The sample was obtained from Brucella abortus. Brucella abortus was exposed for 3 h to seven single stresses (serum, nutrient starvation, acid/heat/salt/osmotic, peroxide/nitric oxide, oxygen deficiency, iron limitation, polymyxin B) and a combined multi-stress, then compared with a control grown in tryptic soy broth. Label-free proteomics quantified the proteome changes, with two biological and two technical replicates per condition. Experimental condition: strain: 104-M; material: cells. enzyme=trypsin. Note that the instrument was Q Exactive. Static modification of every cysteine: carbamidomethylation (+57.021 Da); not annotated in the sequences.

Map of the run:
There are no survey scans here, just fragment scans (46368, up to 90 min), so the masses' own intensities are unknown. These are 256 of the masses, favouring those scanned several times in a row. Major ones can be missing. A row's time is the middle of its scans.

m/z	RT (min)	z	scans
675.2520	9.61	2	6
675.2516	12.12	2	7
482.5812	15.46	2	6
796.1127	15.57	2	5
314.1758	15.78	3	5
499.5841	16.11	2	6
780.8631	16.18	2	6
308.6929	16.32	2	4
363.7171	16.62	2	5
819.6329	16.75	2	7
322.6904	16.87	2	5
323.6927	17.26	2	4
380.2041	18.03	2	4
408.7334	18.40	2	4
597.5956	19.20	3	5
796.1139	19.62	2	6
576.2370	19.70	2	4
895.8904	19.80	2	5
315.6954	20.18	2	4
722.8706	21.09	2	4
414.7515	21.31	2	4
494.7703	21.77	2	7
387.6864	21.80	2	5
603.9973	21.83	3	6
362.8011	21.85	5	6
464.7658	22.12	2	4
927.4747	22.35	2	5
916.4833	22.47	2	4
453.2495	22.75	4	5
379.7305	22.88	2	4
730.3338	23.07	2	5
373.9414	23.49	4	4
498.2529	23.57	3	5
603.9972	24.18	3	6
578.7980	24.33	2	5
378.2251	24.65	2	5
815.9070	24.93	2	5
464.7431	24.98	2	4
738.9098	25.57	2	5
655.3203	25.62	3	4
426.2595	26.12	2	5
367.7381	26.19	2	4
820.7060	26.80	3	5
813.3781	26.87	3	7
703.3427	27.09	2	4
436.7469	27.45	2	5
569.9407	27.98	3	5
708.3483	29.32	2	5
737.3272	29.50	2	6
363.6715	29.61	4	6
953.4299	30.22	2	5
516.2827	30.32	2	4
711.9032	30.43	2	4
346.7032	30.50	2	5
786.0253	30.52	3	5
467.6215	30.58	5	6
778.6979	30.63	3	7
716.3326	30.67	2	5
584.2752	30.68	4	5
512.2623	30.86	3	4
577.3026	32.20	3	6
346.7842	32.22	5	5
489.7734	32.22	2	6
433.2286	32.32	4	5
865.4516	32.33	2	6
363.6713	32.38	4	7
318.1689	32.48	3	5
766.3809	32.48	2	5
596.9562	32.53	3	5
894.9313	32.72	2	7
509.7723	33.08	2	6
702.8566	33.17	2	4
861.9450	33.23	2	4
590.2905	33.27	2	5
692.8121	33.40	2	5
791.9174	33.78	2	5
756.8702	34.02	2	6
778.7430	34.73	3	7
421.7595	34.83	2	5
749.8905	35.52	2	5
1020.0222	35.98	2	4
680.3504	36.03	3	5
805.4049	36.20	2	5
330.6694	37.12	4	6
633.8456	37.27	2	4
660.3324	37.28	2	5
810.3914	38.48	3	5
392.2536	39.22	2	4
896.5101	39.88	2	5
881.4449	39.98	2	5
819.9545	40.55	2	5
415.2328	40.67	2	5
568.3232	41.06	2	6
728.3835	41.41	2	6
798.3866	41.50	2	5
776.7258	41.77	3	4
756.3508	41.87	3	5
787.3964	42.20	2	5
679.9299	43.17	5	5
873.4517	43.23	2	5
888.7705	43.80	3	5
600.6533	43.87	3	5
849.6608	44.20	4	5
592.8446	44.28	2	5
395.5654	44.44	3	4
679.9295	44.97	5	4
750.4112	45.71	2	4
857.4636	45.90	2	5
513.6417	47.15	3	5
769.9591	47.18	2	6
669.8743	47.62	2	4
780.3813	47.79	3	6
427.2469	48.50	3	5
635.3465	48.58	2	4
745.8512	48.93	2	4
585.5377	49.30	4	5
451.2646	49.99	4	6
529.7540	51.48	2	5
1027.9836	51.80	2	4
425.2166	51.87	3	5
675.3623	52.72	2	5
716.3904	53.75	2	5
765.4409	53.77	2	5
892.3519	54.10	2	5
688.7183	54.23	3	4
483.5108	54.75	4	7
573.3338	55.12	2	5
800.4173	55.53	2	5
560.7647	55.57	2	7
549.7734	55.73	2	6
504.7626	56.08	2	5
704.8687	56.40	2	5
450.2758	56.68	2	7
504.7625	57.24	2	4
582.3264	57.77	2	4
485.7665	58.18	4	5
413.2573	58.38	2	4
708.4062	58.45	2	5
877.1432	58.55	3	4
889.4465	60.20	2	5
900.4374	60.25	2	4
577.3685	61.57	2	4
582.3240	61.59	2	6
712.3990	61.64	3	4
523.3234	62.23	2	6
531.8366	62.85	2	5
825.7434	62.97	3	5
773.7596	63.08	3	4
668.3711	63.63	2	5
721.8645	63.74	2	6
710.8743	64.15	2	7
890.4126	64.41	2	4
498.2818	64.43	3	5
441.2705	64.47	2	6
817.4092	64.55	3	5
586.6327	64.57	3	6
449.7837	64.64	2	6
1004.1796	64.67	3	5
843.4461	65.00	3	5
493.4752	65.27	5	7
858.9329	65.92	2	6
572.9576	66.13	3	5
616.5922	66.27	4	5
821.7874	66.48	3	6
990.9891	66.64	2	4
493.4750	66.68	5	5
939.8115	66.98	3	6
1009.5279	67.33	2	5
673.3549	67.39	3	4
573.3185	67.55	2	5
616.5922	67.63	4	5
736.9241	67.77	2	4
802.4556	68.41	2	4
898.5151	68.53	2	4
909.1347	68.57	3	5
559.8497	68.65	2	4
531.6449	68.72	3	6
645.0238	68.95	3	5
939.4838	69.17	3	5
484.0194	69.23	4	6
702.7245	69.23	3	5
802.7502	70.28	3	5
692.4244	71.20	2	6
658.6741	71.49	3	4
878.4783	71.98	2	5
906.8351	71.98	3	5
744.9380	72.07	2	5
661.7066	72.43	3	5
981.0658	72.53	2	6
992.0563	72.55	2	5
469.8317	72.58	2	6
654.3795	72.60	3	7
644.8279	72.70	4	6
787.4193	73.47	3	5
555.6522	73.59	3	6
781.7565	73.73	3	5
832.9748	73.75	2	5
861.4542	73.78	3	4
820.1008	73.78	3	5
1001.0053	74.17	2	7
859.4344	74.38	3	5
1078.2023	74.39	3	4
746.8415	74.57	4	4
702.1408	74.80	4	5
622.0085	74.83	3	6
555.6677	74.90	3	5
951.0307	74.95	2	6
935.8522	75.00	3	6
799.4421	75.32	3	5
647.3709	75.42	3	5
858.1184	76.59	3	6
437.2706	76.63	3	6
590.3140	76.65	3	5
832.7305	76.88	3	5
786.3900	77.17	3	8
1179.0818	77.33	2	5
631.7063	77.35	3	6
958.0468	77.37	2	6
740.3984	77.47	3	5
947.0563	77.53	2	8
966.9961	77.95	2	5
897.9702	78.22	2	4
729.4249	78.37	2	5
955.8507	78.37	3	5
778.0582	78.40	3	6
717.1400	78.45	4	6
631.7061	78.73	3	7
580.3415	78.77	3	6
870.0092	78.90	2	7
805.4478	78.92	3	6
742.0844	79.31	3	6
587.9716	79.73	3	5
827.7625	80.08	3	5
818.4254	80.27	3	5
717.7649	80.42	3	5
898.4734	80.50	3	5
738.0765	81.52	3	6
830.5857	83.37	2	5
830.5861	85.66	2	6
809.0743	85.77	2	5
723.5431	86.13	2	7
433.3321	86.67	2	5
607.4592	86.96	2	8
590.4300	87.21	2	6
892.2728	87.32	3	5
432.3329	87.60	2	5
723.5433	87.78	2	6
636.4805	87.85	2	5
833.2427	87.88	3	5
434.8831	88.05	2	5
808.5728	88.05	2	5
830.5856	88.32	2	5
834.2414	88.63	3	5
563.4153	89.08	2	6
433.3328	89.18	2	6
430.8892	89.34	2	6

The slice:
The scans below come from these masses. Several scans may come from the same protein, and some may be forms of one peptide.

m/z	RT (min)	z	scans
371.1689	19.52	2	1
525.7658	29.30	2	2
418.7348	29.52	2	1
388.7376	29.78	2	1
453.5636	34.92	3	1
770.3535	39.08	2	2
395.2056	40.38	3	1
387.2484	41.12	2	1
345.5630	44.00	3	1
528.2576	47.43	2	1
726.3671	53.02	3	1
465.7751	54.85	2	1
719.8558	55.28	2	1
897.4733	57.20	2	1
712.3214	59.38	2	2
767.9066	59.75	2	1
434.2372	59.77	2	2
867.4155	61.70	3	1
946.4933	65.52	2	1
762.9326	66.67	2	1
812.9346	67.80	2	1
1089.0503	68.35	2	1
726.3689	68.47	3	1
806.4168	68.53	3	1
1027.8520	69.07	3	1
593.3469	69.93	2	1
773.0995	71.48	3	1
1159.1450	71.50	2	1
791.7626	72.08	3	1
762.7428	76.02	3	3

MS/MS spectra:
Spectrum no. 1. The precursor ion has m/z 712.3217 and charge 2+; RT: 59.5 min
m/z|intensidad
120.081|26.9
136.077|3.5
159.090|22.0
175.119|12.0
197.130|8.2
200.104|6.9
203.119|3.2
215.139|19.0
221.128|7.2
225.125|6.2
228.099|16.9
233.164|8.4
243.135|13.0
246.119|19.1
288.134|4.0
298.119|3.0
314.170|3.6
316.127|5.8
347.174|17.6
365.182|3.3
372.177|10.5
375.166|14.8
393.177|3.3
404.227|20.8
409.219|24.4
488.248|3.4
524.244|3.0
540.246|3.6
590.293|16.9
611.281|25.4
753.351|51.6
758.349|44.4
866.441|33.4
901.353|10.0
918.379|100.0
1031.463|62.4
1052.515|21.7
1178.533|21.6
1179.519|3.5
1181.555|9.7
Match: no confident match
Several fragments fit a peptide of similar m/z: ELEWLYADTGAR/2 at m/z 712.35, with y1 175.119, b2 243.135, b3 372.177, y4 404.227, y6 590.293, y7 753.351, y8 866.441, y9 1052.515, b10 1178.533, y10 1181.555

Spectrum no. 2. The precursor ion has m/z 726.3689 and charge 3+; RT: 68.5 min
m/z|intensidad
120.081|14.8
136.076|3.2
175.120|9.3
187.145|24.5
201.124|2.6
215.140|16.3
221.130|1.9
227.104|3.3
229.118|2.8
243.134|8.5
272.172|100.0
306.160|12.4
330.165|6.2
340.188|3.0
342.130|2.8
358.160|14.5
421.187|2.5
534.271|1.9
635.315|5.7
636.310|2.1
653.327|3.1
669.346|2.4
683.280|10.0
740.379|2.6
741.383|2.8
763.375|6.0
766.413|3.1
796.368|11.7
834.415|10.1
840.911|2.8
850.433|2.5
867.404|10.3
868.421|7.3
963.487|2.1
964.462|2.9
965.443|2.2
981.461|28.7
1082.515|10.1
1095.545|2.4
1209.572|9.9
Match: TLDPELAGANITFAQTFDPR
Confidence: 0.99
Matched peaks:
ion	m/z
Imm-F	120.081
y1	175.120
a2	187.145
internal LD-CO	201.124
b2	215.140
internal PE	227.104
internal LD	229.118
y2	272.172
b3	330.165
internal PEL	340.188
internal DPE	342.130
y4	534.271
y5	635.315
b6	669.346
b7	740.379
y6	763.375
y7	834.415
b9-H2O	850.433
y8-H2O	963.487
b10-H2O	964.462
b10-NH3	965.443
y8	981.461
y9	1082.515
Likely also present: LEDINAIFDDMR/2 at m/z 726.35, with b2 243.134, y2 306.160, b3 358.160, y3 421.187, y5 683.280, y6 796.368, y7 867.404

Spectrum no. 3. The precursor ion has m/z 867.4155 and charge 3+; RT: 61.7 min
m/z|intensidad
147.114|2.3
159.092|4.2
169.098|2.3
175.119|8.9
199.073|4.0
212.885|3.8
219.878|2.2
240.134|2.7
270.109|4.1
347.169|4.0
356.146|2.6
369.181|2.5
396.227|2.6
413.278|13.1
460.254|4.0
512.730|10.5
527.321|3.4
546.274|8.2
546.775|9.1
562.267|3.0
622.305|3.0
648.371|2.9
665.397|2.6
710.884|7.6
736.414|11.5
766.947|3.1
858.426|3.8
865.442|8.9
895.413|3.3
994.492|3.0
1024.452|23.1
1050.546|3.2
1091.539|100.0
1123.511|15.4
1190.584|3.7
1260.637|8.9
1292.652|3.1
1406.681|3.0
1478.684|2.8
Match: WIHNASADEVADTVPEEYLLGDR
Confidence: 0.99
Matched peaks:
ion	m/z
Imm-W	159.092
y1	175.119
y3	347.169
internal PEE	356.146
y4	460.254
b9^2	512.730
y9^2	546.274
y9^2 isotope	546.775
b10^2	562.267
b5	622.305
y7	865.442
b8	895.413
y8	994.492
b9	1024.452
y9	1091.539
b10	1123.511
y12	1406.681

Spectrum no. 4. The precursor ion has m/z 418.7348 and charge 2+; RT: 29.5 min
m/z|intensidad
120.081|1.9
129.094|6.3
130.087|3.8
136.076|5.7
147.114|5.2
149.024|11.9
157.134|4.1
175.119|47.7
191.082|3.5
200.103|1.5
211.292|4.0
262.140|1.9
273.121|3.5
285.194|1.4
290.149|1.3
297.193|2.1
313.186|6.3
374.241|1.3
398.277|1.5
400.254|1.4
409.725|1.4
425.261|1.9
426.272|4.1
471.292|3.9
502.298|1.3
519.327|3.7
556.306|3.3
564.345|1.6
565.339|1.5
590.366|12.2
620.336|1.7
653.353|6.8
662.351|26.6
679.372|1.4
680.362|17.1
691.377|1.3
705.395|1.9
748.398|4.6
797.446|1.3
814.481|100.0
Match: unidentified

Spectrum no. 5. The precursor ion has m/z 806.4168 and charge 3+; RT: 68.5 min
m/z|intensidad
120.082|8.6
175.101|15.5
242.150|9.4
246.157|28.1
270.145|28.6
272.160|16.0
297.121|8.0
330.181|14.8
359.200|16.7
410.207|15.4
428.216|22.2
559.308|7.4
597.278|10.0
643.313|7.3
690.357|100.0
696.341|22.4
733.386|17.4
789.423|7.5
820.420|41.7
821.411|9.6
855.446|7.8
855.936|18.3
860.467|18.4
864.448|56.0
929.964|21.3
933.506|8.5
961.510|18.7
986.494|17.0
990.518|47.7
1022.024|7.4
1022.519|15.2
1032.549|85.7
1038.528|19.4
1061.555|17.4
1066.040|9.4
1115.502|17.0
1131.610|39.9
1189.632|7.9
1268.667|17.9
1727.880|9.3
Match: SSLSALMPTFNHVATAVPSFPSR
Confidence: 0.99
Matched peaks:
ion	m/z
Imm-F	120.082
b3-H2O	270.145
internal LSA	272.160
y3	359.200
b5-H2O	428.216
b6	559.308
internal PTFNH	597.278
b7	690.357
internal PTFNHV	696.341
y7	789.423
b17-H2O^2	855.446
b17-NH3^2	855.936
y8	860.467
b17^2	864.448
y17^2	929.964
y9	961.510
y18^2	986.494
y19^2	1022.024
y19^2 isotope	1022.519
y10	1032.549
y11	1131.610
y12	1268.667
b17	1727.880

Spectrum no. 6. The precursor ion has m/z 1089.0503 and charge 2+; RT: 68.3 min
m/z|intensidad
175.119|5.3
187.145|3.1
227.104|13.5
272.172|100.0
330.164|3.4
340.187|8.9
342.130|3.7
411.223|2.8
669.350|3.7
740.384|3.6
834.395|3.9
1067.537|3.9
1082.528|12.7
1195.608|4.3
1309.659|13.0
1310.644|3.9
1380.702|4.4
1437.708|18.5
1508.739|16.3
The same neutral mass as scan 2, in a different charge state and at about the same time. The peaks in common include scan 2's b3, b6, b7, y1, y2, y7 and y9.
Match: TLDPELAGANITFAQTFDPR
Confidence: 0.99
Matched peaks:
ion	m/z
y1	175.119
a2	187.145
internal PE	227.104
y2	272.172
b3	330.164
internal PEL	340.187
internal DPE	342.130
internal PELA	411.223
b6	669.350
b7	740.384
y7	834.395
y9	1082.528
y10	1195.608
y11	1309.659
y12	1380.702
y13	1437.708
y14	1508.739

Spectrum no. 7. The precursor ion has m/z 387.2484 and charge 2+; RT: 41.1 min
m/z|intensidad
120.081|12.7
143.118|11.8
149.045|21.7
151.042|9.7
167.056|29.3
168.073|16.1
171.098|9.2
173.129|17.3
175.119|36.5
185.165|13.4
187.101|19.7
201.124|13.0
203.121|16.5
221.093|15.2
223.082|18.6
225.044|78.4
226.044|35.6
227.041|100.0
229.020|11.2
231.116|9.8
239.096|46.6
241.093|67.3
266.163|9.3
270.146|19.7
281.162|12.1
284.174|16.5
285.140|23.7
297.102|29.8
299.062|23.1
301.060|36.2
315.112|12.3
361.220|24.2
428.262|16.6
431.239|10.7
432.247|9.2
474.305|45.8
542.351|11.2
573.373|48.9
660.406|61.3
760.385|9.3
Match: unidentified

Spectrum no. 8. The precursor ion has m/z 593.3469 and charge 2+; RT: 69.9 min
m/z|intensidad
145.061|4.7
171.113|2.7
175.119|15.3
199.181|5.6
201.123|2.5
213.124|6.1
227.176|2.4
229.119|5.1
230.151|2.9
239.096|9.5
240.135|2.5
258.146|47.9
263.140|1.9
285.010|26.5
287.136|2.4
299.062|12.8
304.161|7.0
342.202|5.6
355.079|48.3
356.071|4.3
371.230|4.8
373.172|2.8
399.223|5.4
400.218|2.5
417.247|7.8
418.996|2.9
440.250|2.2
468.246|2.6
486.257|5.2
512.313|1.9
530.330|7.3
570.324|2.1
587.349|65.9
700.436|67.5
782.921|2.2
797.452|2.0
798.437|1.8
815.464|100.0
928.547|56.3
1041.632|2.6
Match: SGLLDLGLLER
Confidence: 0.99
Matched peaks:
ion	m/z
b2	145.061
internal GL	171.113
y1	175.119
internal LL-CO	199.181
internal LD-CO	201.123
internal LL	227.176
internal LD	229.119
a3	230.151
b3-H2O	240.135
b3	258.146
y2-NH3	287.136
y2	304.161
internal LLD	342.202
b4	371.230
internal GLLD	399.223
y3-NH3	400.218
y3	417.247
b5-H2O	468.246
b5	486.257
y4	530.330
y5-NH3	570.324
y5	587.349
y6	700.436
y7-H2O	797.452
y7-NH3	798.437
y7	815.464
y8	928.547
y9	1041.632

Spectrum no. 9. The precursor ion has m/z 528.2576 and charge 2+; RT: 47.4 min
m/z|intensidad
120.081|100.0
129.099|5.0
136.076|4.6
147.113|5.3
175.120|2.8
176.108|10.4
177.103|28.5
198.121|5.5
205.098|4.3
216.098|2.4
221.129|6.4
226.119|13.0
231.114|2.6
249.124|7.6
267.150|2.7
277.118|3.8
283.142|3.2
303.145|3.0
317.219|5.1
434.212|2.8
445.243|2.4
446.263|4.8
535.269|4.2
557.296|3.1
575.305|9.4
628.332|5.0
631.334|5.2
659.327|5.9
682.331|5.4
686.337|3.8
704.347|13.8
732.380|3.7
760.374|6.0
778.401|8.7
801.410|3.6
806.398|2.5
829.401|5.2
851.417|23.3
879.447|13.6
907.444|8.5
Match: GFFEEEGIK
Confidence: 0.99
Matched peaks:
ion	m/z
Imm-F	120.081
y1	147.113
a2	177.103
b2	205.098
internal FE-CO	249.124
internal FE	277.118
y3	317.219
y4	446.263
y5-H2O	557.296
y5	575.305
y6-H2O	686.337
y6	704.347
y7	851.417

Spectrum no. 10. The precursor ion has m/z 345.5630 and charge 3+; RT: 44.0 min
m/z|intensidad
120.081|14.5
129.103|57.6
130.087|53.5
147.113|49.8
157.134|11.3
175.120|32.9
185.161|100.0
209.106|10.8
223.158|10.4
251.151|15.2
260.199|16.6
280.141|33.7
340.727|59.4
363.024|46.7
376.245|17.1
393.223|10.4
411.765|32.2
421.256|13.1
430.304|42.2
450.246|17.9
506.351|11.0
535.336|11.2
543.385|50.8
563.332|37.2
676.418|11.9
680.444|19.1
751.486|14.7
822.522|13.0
Match: VIAAHLGLLK
Confidence: 0.99
Matched peaks:
ion	m/z
y1-H2O	129.103
y1-NH3	130.087
y1	147.113
internal AH	209.106
internal HL-CO	223.158
internal HL	251.151
y2	260.199
internal AAH	280.141
y6^2	340.727
y7^2	376.245
internal IAAH	393.223
y8^2	411.765
internal HLGL	421.256
y4	430.304
y5	543.385
y6	680.444
y7	751.486
y8	822.522

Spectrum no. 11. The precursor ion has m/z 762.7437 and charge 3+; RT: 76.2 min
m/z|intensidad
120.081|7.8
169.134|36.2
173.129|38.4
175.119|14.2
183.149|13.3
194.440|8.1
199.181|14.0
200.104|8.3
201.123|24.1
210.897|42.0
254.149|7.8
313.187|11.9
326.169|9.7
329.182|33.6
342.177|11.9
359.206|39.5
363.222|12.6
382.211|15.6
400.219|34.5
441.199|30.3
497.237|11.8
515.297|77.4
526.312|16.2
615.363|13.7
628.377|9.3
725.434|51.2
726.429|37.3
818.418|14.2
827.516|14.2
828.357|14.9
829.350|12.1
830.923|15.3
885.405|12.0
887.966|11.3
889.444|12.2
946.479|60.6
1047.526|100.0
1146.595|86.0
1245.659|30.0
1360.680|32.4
Match: SLQALIGGSVDVVTGAYEHTIR
Confidence: 0.99
Matched peaks:
ion	m/z
a2	173.129
y1	175.119
internal QA	200.104
b2	201.123
internal LQA	313.187
b3	329.182
b4-H2O	382.211
b4	400.219
y4	526.312
y6	818.418
y16^2	830.923
y7	889.444
y8	946.479
y9	1047.526
y10	1146.595
y11	1245.659
y12	1360.680
Likely also present: ILPVEDMPFLEDGTHADIVLNPLGVPSR/4 at m/z 761.90, with y3 359.206, y5 515.297, y6 628.377, y7 725.434

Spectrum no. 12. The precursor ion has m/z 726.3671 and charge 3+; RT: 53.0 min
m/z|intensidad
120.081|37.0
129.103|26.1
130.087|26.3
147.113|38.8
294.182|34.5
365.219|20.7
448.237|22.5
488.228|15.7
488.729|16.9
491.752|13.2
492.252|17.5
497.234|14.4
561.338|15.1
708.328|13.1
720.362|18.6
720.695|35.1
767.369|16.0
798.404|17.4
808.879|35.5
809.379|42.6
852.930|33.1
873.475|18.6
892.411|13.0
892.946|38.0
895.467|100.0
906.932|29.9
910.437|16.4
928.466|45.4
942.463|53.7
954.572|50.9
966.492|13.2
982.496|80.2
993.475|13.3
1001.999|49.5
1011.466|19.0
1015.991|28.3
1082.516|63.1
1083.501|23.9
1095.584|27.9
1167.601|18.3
Match: TLDPELAGANITFAQTFDPR
Confidence: 0.60
Matched peaks:
ion	m/z
Imm-F	120.081
precursor-H2O^3	720.362
precursor-NH3^3	720.695
b10	982.496
y9	1082.516
b11	1095.584

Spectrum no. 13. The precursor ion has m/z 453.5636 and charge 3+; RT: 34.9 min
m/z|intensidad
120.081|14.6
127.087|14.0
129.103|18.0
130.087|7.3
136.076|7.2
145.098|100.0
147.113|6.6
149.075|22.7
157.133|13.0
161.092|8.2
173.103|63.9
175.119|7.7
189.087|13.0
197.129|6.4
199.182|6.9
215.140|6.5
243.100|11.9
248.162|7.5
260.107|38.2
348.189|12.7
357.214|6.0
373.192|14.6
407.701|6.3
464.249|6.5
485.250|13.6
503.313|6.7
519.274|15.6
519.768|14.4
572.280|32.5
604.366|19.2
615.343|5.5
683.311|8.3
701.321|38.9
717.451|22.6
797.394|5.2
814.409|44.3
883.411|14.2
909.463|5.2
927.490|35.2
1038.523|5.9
Match: TAMQLLESHNSK
Confidence: 0.99
Matched peaks:
ion	m/z
y1-H2O	129.103
y1-NH3	130.087
a2	145.098
y1	147.113
internal MQ	260.107
y3	348.189
internal MQL	373.192
y8^2	464.249
y4	485.250
y9-H2O^2	519.274
y9-NH3^2	519.768
y5	572.280
y6-H2O	683.311
y6	701.321
y7	814.409
y8	927.490
y9-NH3	1038.523

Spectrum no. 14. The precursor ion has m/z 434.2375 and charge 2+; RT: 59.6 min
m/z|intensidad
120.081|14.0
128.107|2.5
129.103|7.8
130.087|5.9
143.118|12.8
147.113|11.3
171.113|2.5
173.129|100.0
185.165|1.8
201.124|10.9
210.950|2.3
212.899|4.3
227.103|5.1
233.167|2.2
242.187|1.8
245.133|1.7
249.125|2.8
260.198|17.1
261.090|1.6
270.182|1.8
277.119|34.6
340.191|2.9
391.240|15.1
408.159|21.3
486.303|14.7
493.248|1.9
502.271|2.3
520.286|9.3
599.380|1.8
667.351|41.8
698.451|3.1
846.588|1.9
Match: SLFEMLK
Confidence: 0.99
Matched peaks:
ion	m/z
Imm-F	120.081
y1-H2O	129.103
y1-NH3	130.087
y1	147.113
a2	173.129
b2	201.124
y2-H2O	242.187
internal ML	245.133
internal FE-CO	249.125
y2	260.198
internal EM	261.090
internal FE	277.119
y3	391.240
internal FEM	408.159
y4-H2O	502.271
y4	520.286
y5	667.351

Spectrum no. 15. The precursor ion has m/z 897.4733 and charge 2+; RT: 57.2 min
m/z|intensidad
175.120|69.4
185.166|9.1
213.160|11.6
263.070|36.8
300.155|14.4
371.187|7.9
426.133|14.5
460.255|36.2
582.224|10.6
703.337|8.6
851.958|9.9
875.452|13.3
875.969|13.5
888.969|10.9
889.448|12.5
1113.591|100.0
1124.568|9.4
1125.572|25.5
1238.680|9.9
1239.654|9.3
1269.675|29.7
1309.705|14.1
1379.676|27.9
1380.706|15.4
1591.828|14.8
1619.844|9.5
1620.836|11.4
Match: none found

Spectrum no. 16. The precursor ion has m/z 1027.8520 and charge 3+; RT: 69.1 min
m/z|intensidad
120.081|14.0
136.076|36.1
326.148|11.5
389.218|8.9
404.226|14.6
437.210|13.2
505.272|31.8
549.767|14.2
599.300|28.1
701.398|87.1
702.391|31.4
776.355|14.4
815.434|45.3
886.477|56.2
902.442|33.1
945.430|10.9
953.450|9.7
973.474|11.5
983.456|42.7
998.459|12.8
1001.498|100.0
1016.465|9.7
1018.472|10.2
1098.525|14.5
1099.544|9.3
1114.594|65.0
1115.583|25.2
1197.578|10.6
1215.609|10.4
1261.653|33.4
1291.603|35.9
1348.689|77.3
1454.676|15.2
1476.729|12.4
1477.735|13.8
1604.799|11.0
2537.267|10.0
Match: QLFDGTNPAATVYVQQSFIDANPVTTQR
Confidence: 0.99
Matched peaks:
ion	m/z
Imm-F	120.081
Imm-Y	136.076
b3	389.218
y3	404.226
y4	505.272
y6	701.398
b7	776.355
y7	815.434
y8	886.477
b10-NH3	998.459
y9	1001.498
b11-H2O	1098.525
y10	1114.594
b12-H2O	1197.578
b12	1215.609
y11	1261.653
y12	1348.689
y13	1476.729
b14	1477.735
y14	1604.799
Likely also present: ETVLSAYGNFAPEMADIAR/2 at m/z 1028.00, with y8 902.442, y9 973.474, y12 1291.603, y13 1454.676

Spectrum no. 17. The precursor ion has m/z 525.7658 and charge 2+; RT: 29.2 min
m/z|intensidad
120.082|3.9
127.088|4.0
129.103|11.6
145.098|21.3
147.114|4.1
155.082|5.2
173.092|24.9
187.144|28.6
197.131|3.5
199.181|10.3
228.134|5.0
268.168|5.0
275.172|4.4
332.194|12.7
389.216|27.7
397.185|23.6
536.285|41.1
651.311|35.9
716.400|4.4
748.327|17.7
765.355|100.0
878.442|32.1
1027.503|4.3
Match: ATINDFGGGAK
Confidence: 0.99
Matched peaks:
ion	m/z
Imm-F	120.082
y1-H2O	129.103
a2	145.098
y1	147.114
b2-H2O	155.082
b2	173.092
internal IN	228.134
b3-H2O	268.168
y3	275.172
y4	332.194
y5	389.216
y6	536.285
y7	651.311
y8-NH3	748.327
y8	765.355
y9	878.442

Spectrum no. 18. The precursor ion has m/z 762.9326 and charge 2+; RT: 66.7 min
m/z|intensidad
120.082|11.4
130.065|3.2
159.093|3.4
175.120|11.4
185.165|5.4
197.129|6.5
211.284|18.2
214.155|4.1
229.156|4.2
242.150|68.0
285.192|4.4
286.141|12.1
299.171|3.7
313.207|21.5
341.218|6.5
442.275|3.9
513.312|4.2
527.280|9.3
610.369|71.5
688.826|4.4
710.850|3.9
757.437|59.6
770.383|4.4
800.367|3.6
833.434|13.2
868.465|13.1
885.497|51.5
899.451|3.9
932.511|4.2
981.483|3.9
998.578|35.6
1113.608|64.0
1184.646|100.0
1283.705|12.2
Match: GALVADLQFPAGPLR
Confidence: 0.99
Matched peaks:
ion	m/z
Imm-F	120.082
y1	175.120
a3	214.155
b3	242.150
internal VAD	286.141
b4	341.218
y4	442.275
y5	513.312
b6	527.280
y6	610.369
y7	757.437
y8-NH3	868.465
y8	885.497
y9	998.578
y10	1113.608
y11	1184.646
y12	1283.705

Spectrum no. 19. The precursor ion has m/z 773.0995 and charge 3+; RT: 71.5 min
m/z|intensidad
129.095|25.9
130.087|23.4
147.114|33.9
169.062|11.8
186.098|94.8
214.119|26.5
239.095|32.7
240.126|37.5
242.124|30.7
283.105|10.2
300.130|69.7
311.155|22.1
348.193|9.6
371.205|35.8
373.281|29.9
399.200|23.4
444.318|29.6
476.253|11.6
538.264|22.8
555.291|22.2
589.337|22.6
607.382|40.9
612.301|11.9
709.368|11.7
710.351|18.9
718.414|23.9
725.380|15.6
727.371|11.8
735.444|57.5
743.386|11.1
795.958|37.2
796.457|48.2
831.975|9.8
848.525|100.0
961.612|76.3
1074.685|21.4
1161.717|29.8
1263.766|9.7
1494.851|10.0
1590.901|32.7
Match: GQNVGVTAPGSSTSLLLQYALIK
Confidence: 0.99
Matched peaks:
ion	m/z
y1-NH3	130.087
y1	147.114
b2-NH3	169.062
internal NV	214.119
b3-NH3	283.105
b3	300.130
internal YAL	348.193
a4	371.205
y3	373.281
b4	399.200
y4	444.318
internal LQYA	476.253
b6-NH3	538.264
b6	555.291
y5	607.382
b8-H2O	709.368
b8-NH3	710.351
y6-NH3	718.414
b8	727.371
y6	735.444
y15^2	795.958
y15^2 isotope	796.457
y7	848.525
y8	961.612
y9	1074.685
y10	1161.717
y15	1590.901

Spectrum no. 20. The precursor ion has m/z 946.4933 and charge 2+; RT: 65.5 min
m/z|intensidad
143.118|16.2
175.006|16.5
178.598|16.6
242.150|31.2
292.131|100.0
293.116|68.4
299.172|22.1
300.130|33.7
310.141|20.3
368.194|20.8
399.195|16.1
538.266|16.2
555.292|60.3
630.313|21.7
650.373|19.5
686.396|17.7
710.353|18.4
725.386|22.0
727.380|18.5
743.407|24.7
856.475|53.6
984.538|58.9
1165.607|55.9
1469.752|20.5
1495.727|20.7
Compared with scan 19, the neutral mass is about 425.30 Da lighter. Recurring here: that scan's b3, b4, b6 and b8. Shifted by that mass: that scan's y6 to 310.141 (y2 here), y15 to 1165.607 (y11 here).
Match: GQNVGVTAPGSSTSLLLQY
Confidence: 0.90
Matched peaks:
ion	m/z
internal LQ	242.150
y2-H2O	292.131
y2-NH3	293.116
b3	300.130
y2	310.141
b4	399.195
b6-NH3	538.266
b6	555.292
b8-NH3	710.353
b8	727.380
y11	1165.607
b16	1469.752

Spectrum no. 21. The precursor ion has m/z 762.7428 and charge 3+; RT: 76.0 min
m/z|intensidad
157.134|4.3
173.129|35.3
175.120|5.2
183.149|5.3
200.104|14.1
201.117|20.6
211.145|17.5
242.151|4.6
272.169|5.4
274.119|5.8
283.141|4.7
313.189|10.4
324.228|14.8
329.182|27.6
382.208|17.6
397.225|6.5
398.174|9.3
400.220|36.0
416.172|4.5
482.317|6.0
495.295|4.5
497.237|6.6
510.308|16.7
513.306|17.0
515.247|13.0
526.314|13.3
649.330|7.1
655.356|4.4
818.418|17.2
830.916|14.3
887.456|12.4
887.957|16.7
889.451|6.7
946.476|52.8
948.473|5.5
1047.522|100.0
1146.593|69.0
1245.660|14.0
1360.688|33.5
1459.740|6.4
The same precursor as scan 11 and at about the same time. The peaks in common include scan 11's y6, y7, y8, y9, y10, y11, y12 and y16^2.
Match: SLQALIGGSVDVVTGAYEHTIR
Confidence: 0.99
Matched peaks:
ion	m/z
a2	173.129
y1	175.120
internal QA	200.104
internal LQ	242.151
internal LQA	313.189
b3	329.182
b4-H2O	382.208
b4	400.220
b5-H2O	495.295
b5	513.306
y4	526.314
y5	655.356
y6	818.418
y16^2	830.916
y17^2	887.456
y17^2 isotope	887.957
y7	889.451
y8	946.476
y9	1047.522
y10	1146.593
y11	1245.660
y12	1360.688

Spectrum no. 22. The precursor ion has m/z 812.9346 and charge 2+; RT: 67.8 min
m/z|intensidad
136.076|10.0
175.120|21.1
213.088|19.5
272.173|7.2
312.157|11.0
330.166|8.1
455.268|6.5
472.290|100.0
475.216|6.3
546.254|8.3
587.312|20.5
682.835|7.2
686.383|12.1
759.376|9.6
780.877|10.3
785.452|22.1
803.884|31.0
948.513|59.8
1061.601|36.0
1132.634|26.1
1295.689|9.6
Match: ETVYAIYVVDPLSR
Confidence: 0.99
Matched peaks:
ion	m/z
Imm-Y	136.076
y1	175.120
b2-H2O	213.088
b3-H2O	312.157
b3	330.166
y4-NH3	455.268
y4	472.290
b4-H2O	475.216
b5-H2O	546.254
y5	587.312
y6	686.383
y7	785.452
y8	948.513
y9	1061.601
y10	1132.634
y11	1295.689

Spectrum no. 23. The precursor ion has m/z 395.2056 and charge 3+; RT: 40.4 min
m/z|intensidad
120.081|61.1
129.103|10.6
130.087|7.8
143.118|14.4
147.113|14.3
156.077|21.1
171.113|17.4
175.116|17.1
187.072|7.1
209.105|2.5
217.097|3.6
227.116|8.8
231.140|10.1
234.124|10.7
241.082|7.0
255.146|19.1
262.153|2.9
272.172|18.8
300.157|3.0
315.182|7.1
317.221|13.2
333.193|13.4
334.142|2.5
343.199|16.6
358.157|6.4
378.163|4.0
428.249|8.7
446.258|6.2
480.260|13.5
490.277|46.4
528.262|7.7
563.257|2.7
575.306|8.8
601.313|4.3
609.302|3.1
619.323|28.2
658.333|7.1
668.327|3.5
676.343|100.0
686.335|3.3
Relative to scan 9, the neutral mass is about 128.09 Da heavier. Recurring here: scan 9's y1, y3, y4 and y5. Shifted by that mass: scan 9's b2 to 333.193 (b3 here).
Match: KGFFEEEGIK
Confidence: 0.99
Matched peaks:
ion	m/z
Imm-F	120.081
y1-H2O	129.103
y1-NH3	130.087
y1	147.113
internal EGI	300.157
b3-H2O	315.182
y3	317.221
b3	333.193
y4-H2O	428.249
y4	446.258
b4	480.260
y9^2	528.262
y5	575.306
b5	609.302
y6-H2O	686.335

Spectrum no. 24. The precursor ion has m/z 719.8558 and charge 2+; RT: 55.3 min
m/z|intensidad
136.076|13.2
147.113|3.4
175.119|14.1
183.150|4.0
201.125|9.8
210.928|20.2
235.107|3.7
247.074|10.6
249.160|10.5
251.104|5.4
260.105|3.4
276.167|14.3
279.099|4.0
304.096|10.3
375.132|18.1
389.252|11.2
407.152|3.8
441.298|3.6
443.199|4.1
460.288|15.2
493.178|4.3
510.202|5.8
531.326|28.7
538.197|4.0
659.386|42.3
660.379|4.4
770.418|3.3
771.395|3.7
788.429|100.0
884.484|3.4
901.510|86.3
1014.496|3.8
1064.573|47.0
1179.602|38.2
Match: AGMDYLEQAALTR
Confidence: 0.99
Matched peaks:
ion	m/z
Imm-Y	136.076
y1	175.119
internal MD	247.074
internal DY-CO	251.104
b3	260.105
y2	276.167
internal DY	279.099
internal GMD	304.096
b4	375.132
y3	389.252
y4	460.288
a5	510.202
y5	531.326
b5	538.197
y6	659.386
y7-H2O	770.418
y7-NH3	771.395
y7	788.429
y8-NH3	884.484
y8	901.510
y9	1064.573
y10	1179.602

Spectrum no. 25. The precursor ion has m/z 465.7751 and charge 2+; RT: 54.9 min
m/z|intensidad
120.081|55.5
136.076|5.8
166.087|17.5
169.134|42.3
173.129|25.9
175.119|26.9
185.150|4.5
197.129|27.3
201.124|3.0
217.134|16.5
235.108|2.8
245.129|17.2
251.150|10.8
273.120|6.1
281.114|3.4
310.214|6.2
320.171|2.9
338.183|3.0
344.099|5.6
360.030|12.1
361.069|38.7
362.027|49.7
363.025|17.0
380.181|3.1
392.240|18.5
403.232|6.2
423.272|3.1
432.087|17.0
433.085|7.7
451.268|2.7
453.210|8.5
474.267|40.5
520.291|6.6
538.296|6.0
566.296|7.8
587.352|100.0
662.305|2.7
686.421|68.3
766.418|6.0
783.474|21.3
Match: FPVLALDR
Confidence: 0.99
Matched peaks:
ion	m/z
Imm-F	120.081
internal PV-CO	169.134
y1	175.119
internal PV	197.129
a2	217.134
b2	245.129
y2-NH3	273.120
internal PVL	310.214
y7^2	392.240
y3	403.232
y4	474.267
y5	587.352
y6	686.421
y7	783.474

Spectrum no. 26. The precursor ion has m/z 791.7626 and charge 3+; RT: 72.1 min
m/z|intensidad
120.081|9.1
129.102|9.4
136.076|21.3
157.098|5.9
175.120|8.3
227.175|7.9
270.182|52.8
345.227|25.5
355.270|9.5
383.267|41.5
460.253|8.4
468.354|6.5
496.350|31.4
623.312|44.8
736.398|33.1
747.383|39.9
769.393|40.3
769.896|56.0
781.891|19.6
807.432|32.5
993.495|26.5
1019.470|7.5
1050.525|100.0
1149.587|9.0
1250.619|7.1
Match: GVILLLDSPGGTTVGGEAIYDAVR
Confidence: 0.99
Matched peaks:
ion	m/z
a2	129.102
Imm-Y	136.076
b2	157.098
y1	175.120
internal IL	227.175
b3	270.182
y3	345.227
a4	355.270
b4	383.267
y4	460.253
a5	468.354
b5	496.350
y5	623.312
y6	736.398
y16^2	781.891
y7	807.432
y9	993.495
y10	1050.525
y11	1149.587
y12	1250.619

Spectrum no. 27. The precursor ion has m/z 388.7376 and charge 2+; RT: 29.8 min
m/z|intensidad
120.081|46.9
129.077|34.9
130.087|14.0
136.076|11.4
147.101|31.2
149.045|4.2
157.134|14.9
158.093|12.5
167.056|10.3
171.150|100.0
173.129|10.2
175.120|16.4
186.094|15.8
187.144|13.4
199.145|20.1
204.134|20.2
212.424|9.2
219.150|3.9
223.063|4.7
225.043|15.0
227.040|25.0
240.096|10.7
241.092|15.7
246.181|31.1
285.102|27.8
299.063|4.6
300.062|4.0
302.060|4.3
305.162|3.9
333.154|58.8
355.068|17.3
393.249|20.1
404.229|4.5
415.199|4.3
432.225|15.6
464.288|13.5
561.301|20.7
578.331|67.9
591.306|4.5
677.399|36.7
Match: VVNAFVK
Confidence: 0.99
Matched peaks:
ion	m/z
Imm-F	120.081
y1-NH3	130.087
a2	171.150
b2	199.145
y2	246.181
internal NAF	333.154
y3	393.249
internal VNAF	432.225
y4	464.288
y5-NH3	561.301
y5	578.331
y6	677.399

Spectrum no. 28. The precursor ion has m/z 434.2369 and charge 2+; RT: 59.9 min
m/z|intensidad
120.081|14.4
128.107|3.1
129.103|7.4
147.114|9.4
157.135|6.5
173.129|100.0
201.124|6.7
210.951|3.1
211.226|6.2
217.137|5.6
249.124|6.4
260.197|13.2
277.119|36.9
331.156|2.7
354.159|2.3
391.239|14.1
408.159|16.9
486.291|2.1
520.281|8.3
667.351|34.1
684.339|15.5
Same precursor as scan 14 and at about the same time. Recurring here: scan 14's b2, y1, y2, y3, y4 and y5.
Match: SLFEMLK
Confidence: 0.99
Matched peaks:
ion	m/z
Imm-F	120.081
y1-H2O	129.103
y1	147.114
a2	173.129
b2	201.124
internal FE-CO	249.124
y2	260.197
internal FE	277.119
y3	391.239
internal FEM	408.159
y4	520.281
y5	667.351

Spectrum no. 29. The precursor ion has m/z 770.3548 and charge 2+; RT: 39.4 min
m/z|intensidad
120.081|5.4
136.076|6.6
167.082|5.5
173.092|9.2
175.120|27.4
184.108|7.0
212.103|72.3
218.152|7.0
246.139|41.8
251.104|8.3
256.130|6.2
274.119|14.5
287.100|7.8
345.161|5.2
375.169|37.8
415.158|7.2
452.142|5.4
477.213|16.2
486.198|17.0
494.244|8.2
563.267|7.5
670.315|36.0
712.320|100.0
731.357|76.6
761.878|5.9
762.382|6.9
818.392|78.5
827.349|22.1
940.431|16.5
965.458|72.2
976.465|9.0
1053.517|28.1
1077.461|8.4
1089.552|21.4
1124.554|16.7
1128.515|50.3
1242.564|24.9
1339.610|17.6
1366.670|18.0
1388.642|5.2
Match: AEPNYFSPASEEAK
Confidence: 0.99
Matched peaks:
ion	m/z
Imm-F	120.081
Imm-Y	136.076
a2	173.092
internal PN-CO	184.108
internal PN	212.103
y2	218.152
internal SPA	256.130
internal PNY	375.169
y5	563.267
y12^2	670.315
y7	731.357
y8	818.392
y9	965.458
y10	1128.515
y11	1242.564
y12	1339.610
Likely also present: DGNQALIDPMGHDR/2 at m/z 769.86, with y1 175.120, b3 287.100, b4 415.158, b5 486.198, y6 712.320, y7 827.349, y8 940.431, y9 1053.517, y10 1124.554

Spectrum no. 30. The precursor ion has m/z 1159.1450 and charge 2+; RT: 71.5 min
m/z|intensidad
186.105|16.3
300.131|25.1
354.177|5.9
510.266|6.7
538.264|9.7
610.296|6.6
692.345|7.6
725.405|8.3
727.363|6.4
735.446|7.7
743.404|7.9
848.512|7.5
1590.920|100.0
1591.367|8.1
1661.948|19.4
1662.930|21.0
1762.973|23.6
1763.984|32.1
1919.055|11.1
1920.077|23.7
Same neutral mass as scan 19, in a different charge state and at about the same time. The peaks in common include scan 19's b3, b8, y6, y7 and y15.
Match: GQNVGVTAPGSSTSLLLQYALIK
Confidence: 0.90
Matched peaks:
ion	m/z
b3	300.131
b6-NH3	538.264
b8	727.363
y6	735.446
y7	848.512
y15	1590.920
y16	1661.948
y17	1762.973
y17 isotope	1763.984
y19	1919.055

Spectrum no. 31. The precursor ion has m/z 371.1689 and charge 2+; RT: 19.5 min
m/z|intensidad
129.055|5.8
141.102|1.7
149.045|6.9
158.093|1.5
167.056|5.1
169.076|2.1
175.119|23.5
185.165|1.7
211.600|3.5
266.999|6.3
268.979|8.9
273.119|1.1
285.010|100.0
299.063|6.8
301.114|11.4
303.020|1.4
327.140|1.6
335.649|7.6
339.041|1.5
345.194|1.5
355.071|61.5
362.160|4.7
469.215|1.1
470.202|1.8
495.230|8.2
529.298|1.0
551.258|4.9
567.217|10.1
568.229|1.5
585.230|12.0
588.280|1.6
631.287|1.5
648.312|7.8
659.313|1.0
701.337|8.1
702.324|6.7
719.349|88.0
Match: none found

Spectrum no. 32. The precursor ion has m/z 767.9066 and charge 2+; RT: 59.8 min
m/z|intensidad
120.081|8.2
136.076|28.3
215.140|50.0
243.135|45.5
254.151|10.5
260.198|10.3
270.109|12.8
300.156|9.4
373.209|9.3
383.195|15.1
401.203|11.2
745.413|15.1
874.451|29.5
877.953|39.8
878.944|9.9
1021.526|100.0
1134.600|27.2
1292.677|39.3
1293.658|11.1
Match: IEGTIFENEELLK
Confidence: 0.99
Matched peaks:
ion	m/z
Imm-F	120.081
a2	215.140
b2	243.135
y2	260.198
b3	300.156
y6^2	373.209
b4-H2O	383.195
b4	401.203
y6	745.413
y7	874.451
y8	1021.526
y9	1134.600
y11	1292.677

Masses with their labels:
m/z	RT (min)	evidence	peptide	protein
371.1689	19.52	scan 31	unknown	-
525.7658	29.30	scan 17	ATINDFGGGAK	Hypothetical ABC transporter, periplasmic binding protein (Q577A1)
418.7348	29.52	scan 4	unknown	-
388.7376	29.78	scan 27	VVNAFVK	Hypothetical ABC transporter, periplasmic binding protein (Q577A1)
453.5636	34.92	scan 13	TAMQLLESHNSK	Endonuclease/exonuclease/phosphatase family protein (Q576Q6)
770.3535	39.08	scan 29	AEPNYFSPASEEAK	sppA
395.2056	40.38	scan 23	KGFFEEEGIK	Hypothetical ABC transporter, periplasmic binding protein (Q577A1)
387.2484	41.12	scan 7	unknown	-
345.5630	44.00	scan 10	VIAAHLGLLK	Endonuclease/exonuclease/phosphatase family protein (Q576Q6)
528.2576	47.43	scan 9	GFFEEEGIK	Hypothetical ABC transporter, periplasmic binding protein (Q577A1)
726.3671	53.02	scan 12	TLDPELAGANITFAQTFDPR (uncertain)	Hypothetical ABC transporter, periplasmic binding protein (Q577A1), if the peptide is right
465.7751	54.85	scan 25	FPVLALDR	Endonuclease/exonuclease/phosphatase family protein (Q576Q6)
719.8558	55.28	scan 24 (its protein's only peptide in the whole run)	AGMDYLEQAALTR	trmL (rests on one peptide)
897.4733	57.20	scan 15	unknown	-
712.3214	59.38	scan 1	unknown	-
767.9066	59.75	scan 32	IEGTIFENEELLK	sppA
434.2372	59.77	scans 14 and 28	SLFEMLK	Hypothetical ABC transporter, periplasmic binding protein (Q577A1)
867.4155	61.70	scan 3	WIHNASADEVADTVPEEYLLGDR	Hypothetical ABC transporter, periplasmic binding protein (Q577A1)
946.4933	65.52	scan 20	GQNVGVTAPGSSTSLLLQY	Hypothetical ABC transporter, periplasmic binding protein (Q577A1)
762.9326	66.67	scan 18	GALVADLQFPAGPLR	Endonuclease/exonuclease/phosphatase family protein (Q576Q6)
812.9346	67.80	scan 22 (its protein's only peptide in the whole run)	ETVYAIYVVDPLSR	mgtE (rests on one peptide)
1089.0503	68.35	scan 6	TLDPELAGANITFAQTFDPR	Hypothetical ABC transporter, periplasmic binding protein (Q577A1)
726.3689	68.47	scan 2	TLDPELAGANITFAQTFDPR	Hypothetical ABC transporter, periplasmic binding protein (Q577A1)
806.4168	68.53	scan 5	SSLSALMPTFNHVATAVPSFPSR	Endonuclease/exonuclease/phosphatase family protein (Q576Q6)
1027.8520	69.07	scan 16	QLFDGTNPAATVYVQQSFIDANPVTTQR	Hypothetical ABC transporter, periplasmic binding protein (Q577A1)
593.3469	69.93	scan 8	SGLLDLGLLER	Endonuclease/exonuclease/phosphatase family protein (Q576Q6)
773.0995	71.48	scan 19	GQNVGVTAPGSSTSLLLQYALIK	Hypothetical ABC transporter, periplasmic binding protein (Q577A1)
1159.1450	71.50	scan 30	GQNVGVTAPGSSTSLLLQYALIK	Hypothetical ABC transporter, periplasmic binding protein (Q577A1)
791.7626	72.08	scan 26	GVILLLDSPGGTTVGGEAIYDAVR	sppA
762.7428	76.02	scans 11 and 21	SLQALIGGSVDVVTGAYEHTIR	Hypothetical ABC transporter, periplasmic binding protein (Q577A1)

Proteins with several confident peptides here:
- Scans 2, 3, 6, 9, 11, 14, 16, 17, 19, 20, 21, 23, 27, 28 and 30: 11 peptides of Hypothetical ABC transporter, periplasmic binding protein (BruAb2_0896, Q577A1). These scans cover residues 61-103, 143-165, 226-260, 264-286 and 313-339 of its 346 residues. Scan 12 may belong here too.
- Scans 5, 8, 10, 13, 18 and 25: 6 peptides of Endonuclease/exonuclease/phosphatase family protein (BruAb2_0999, Q576Q6). These scans cover residues 83-93, 139-163, 200-230 and 267-278 of its 285 residues.
- Scans 26, 29 and 32: 3 peptides of SppA, signal peptide peptidase SppA (sppA, Q57FM2). These scans cover residues 60-72, 85-108 and 179-192 of its 331 residues.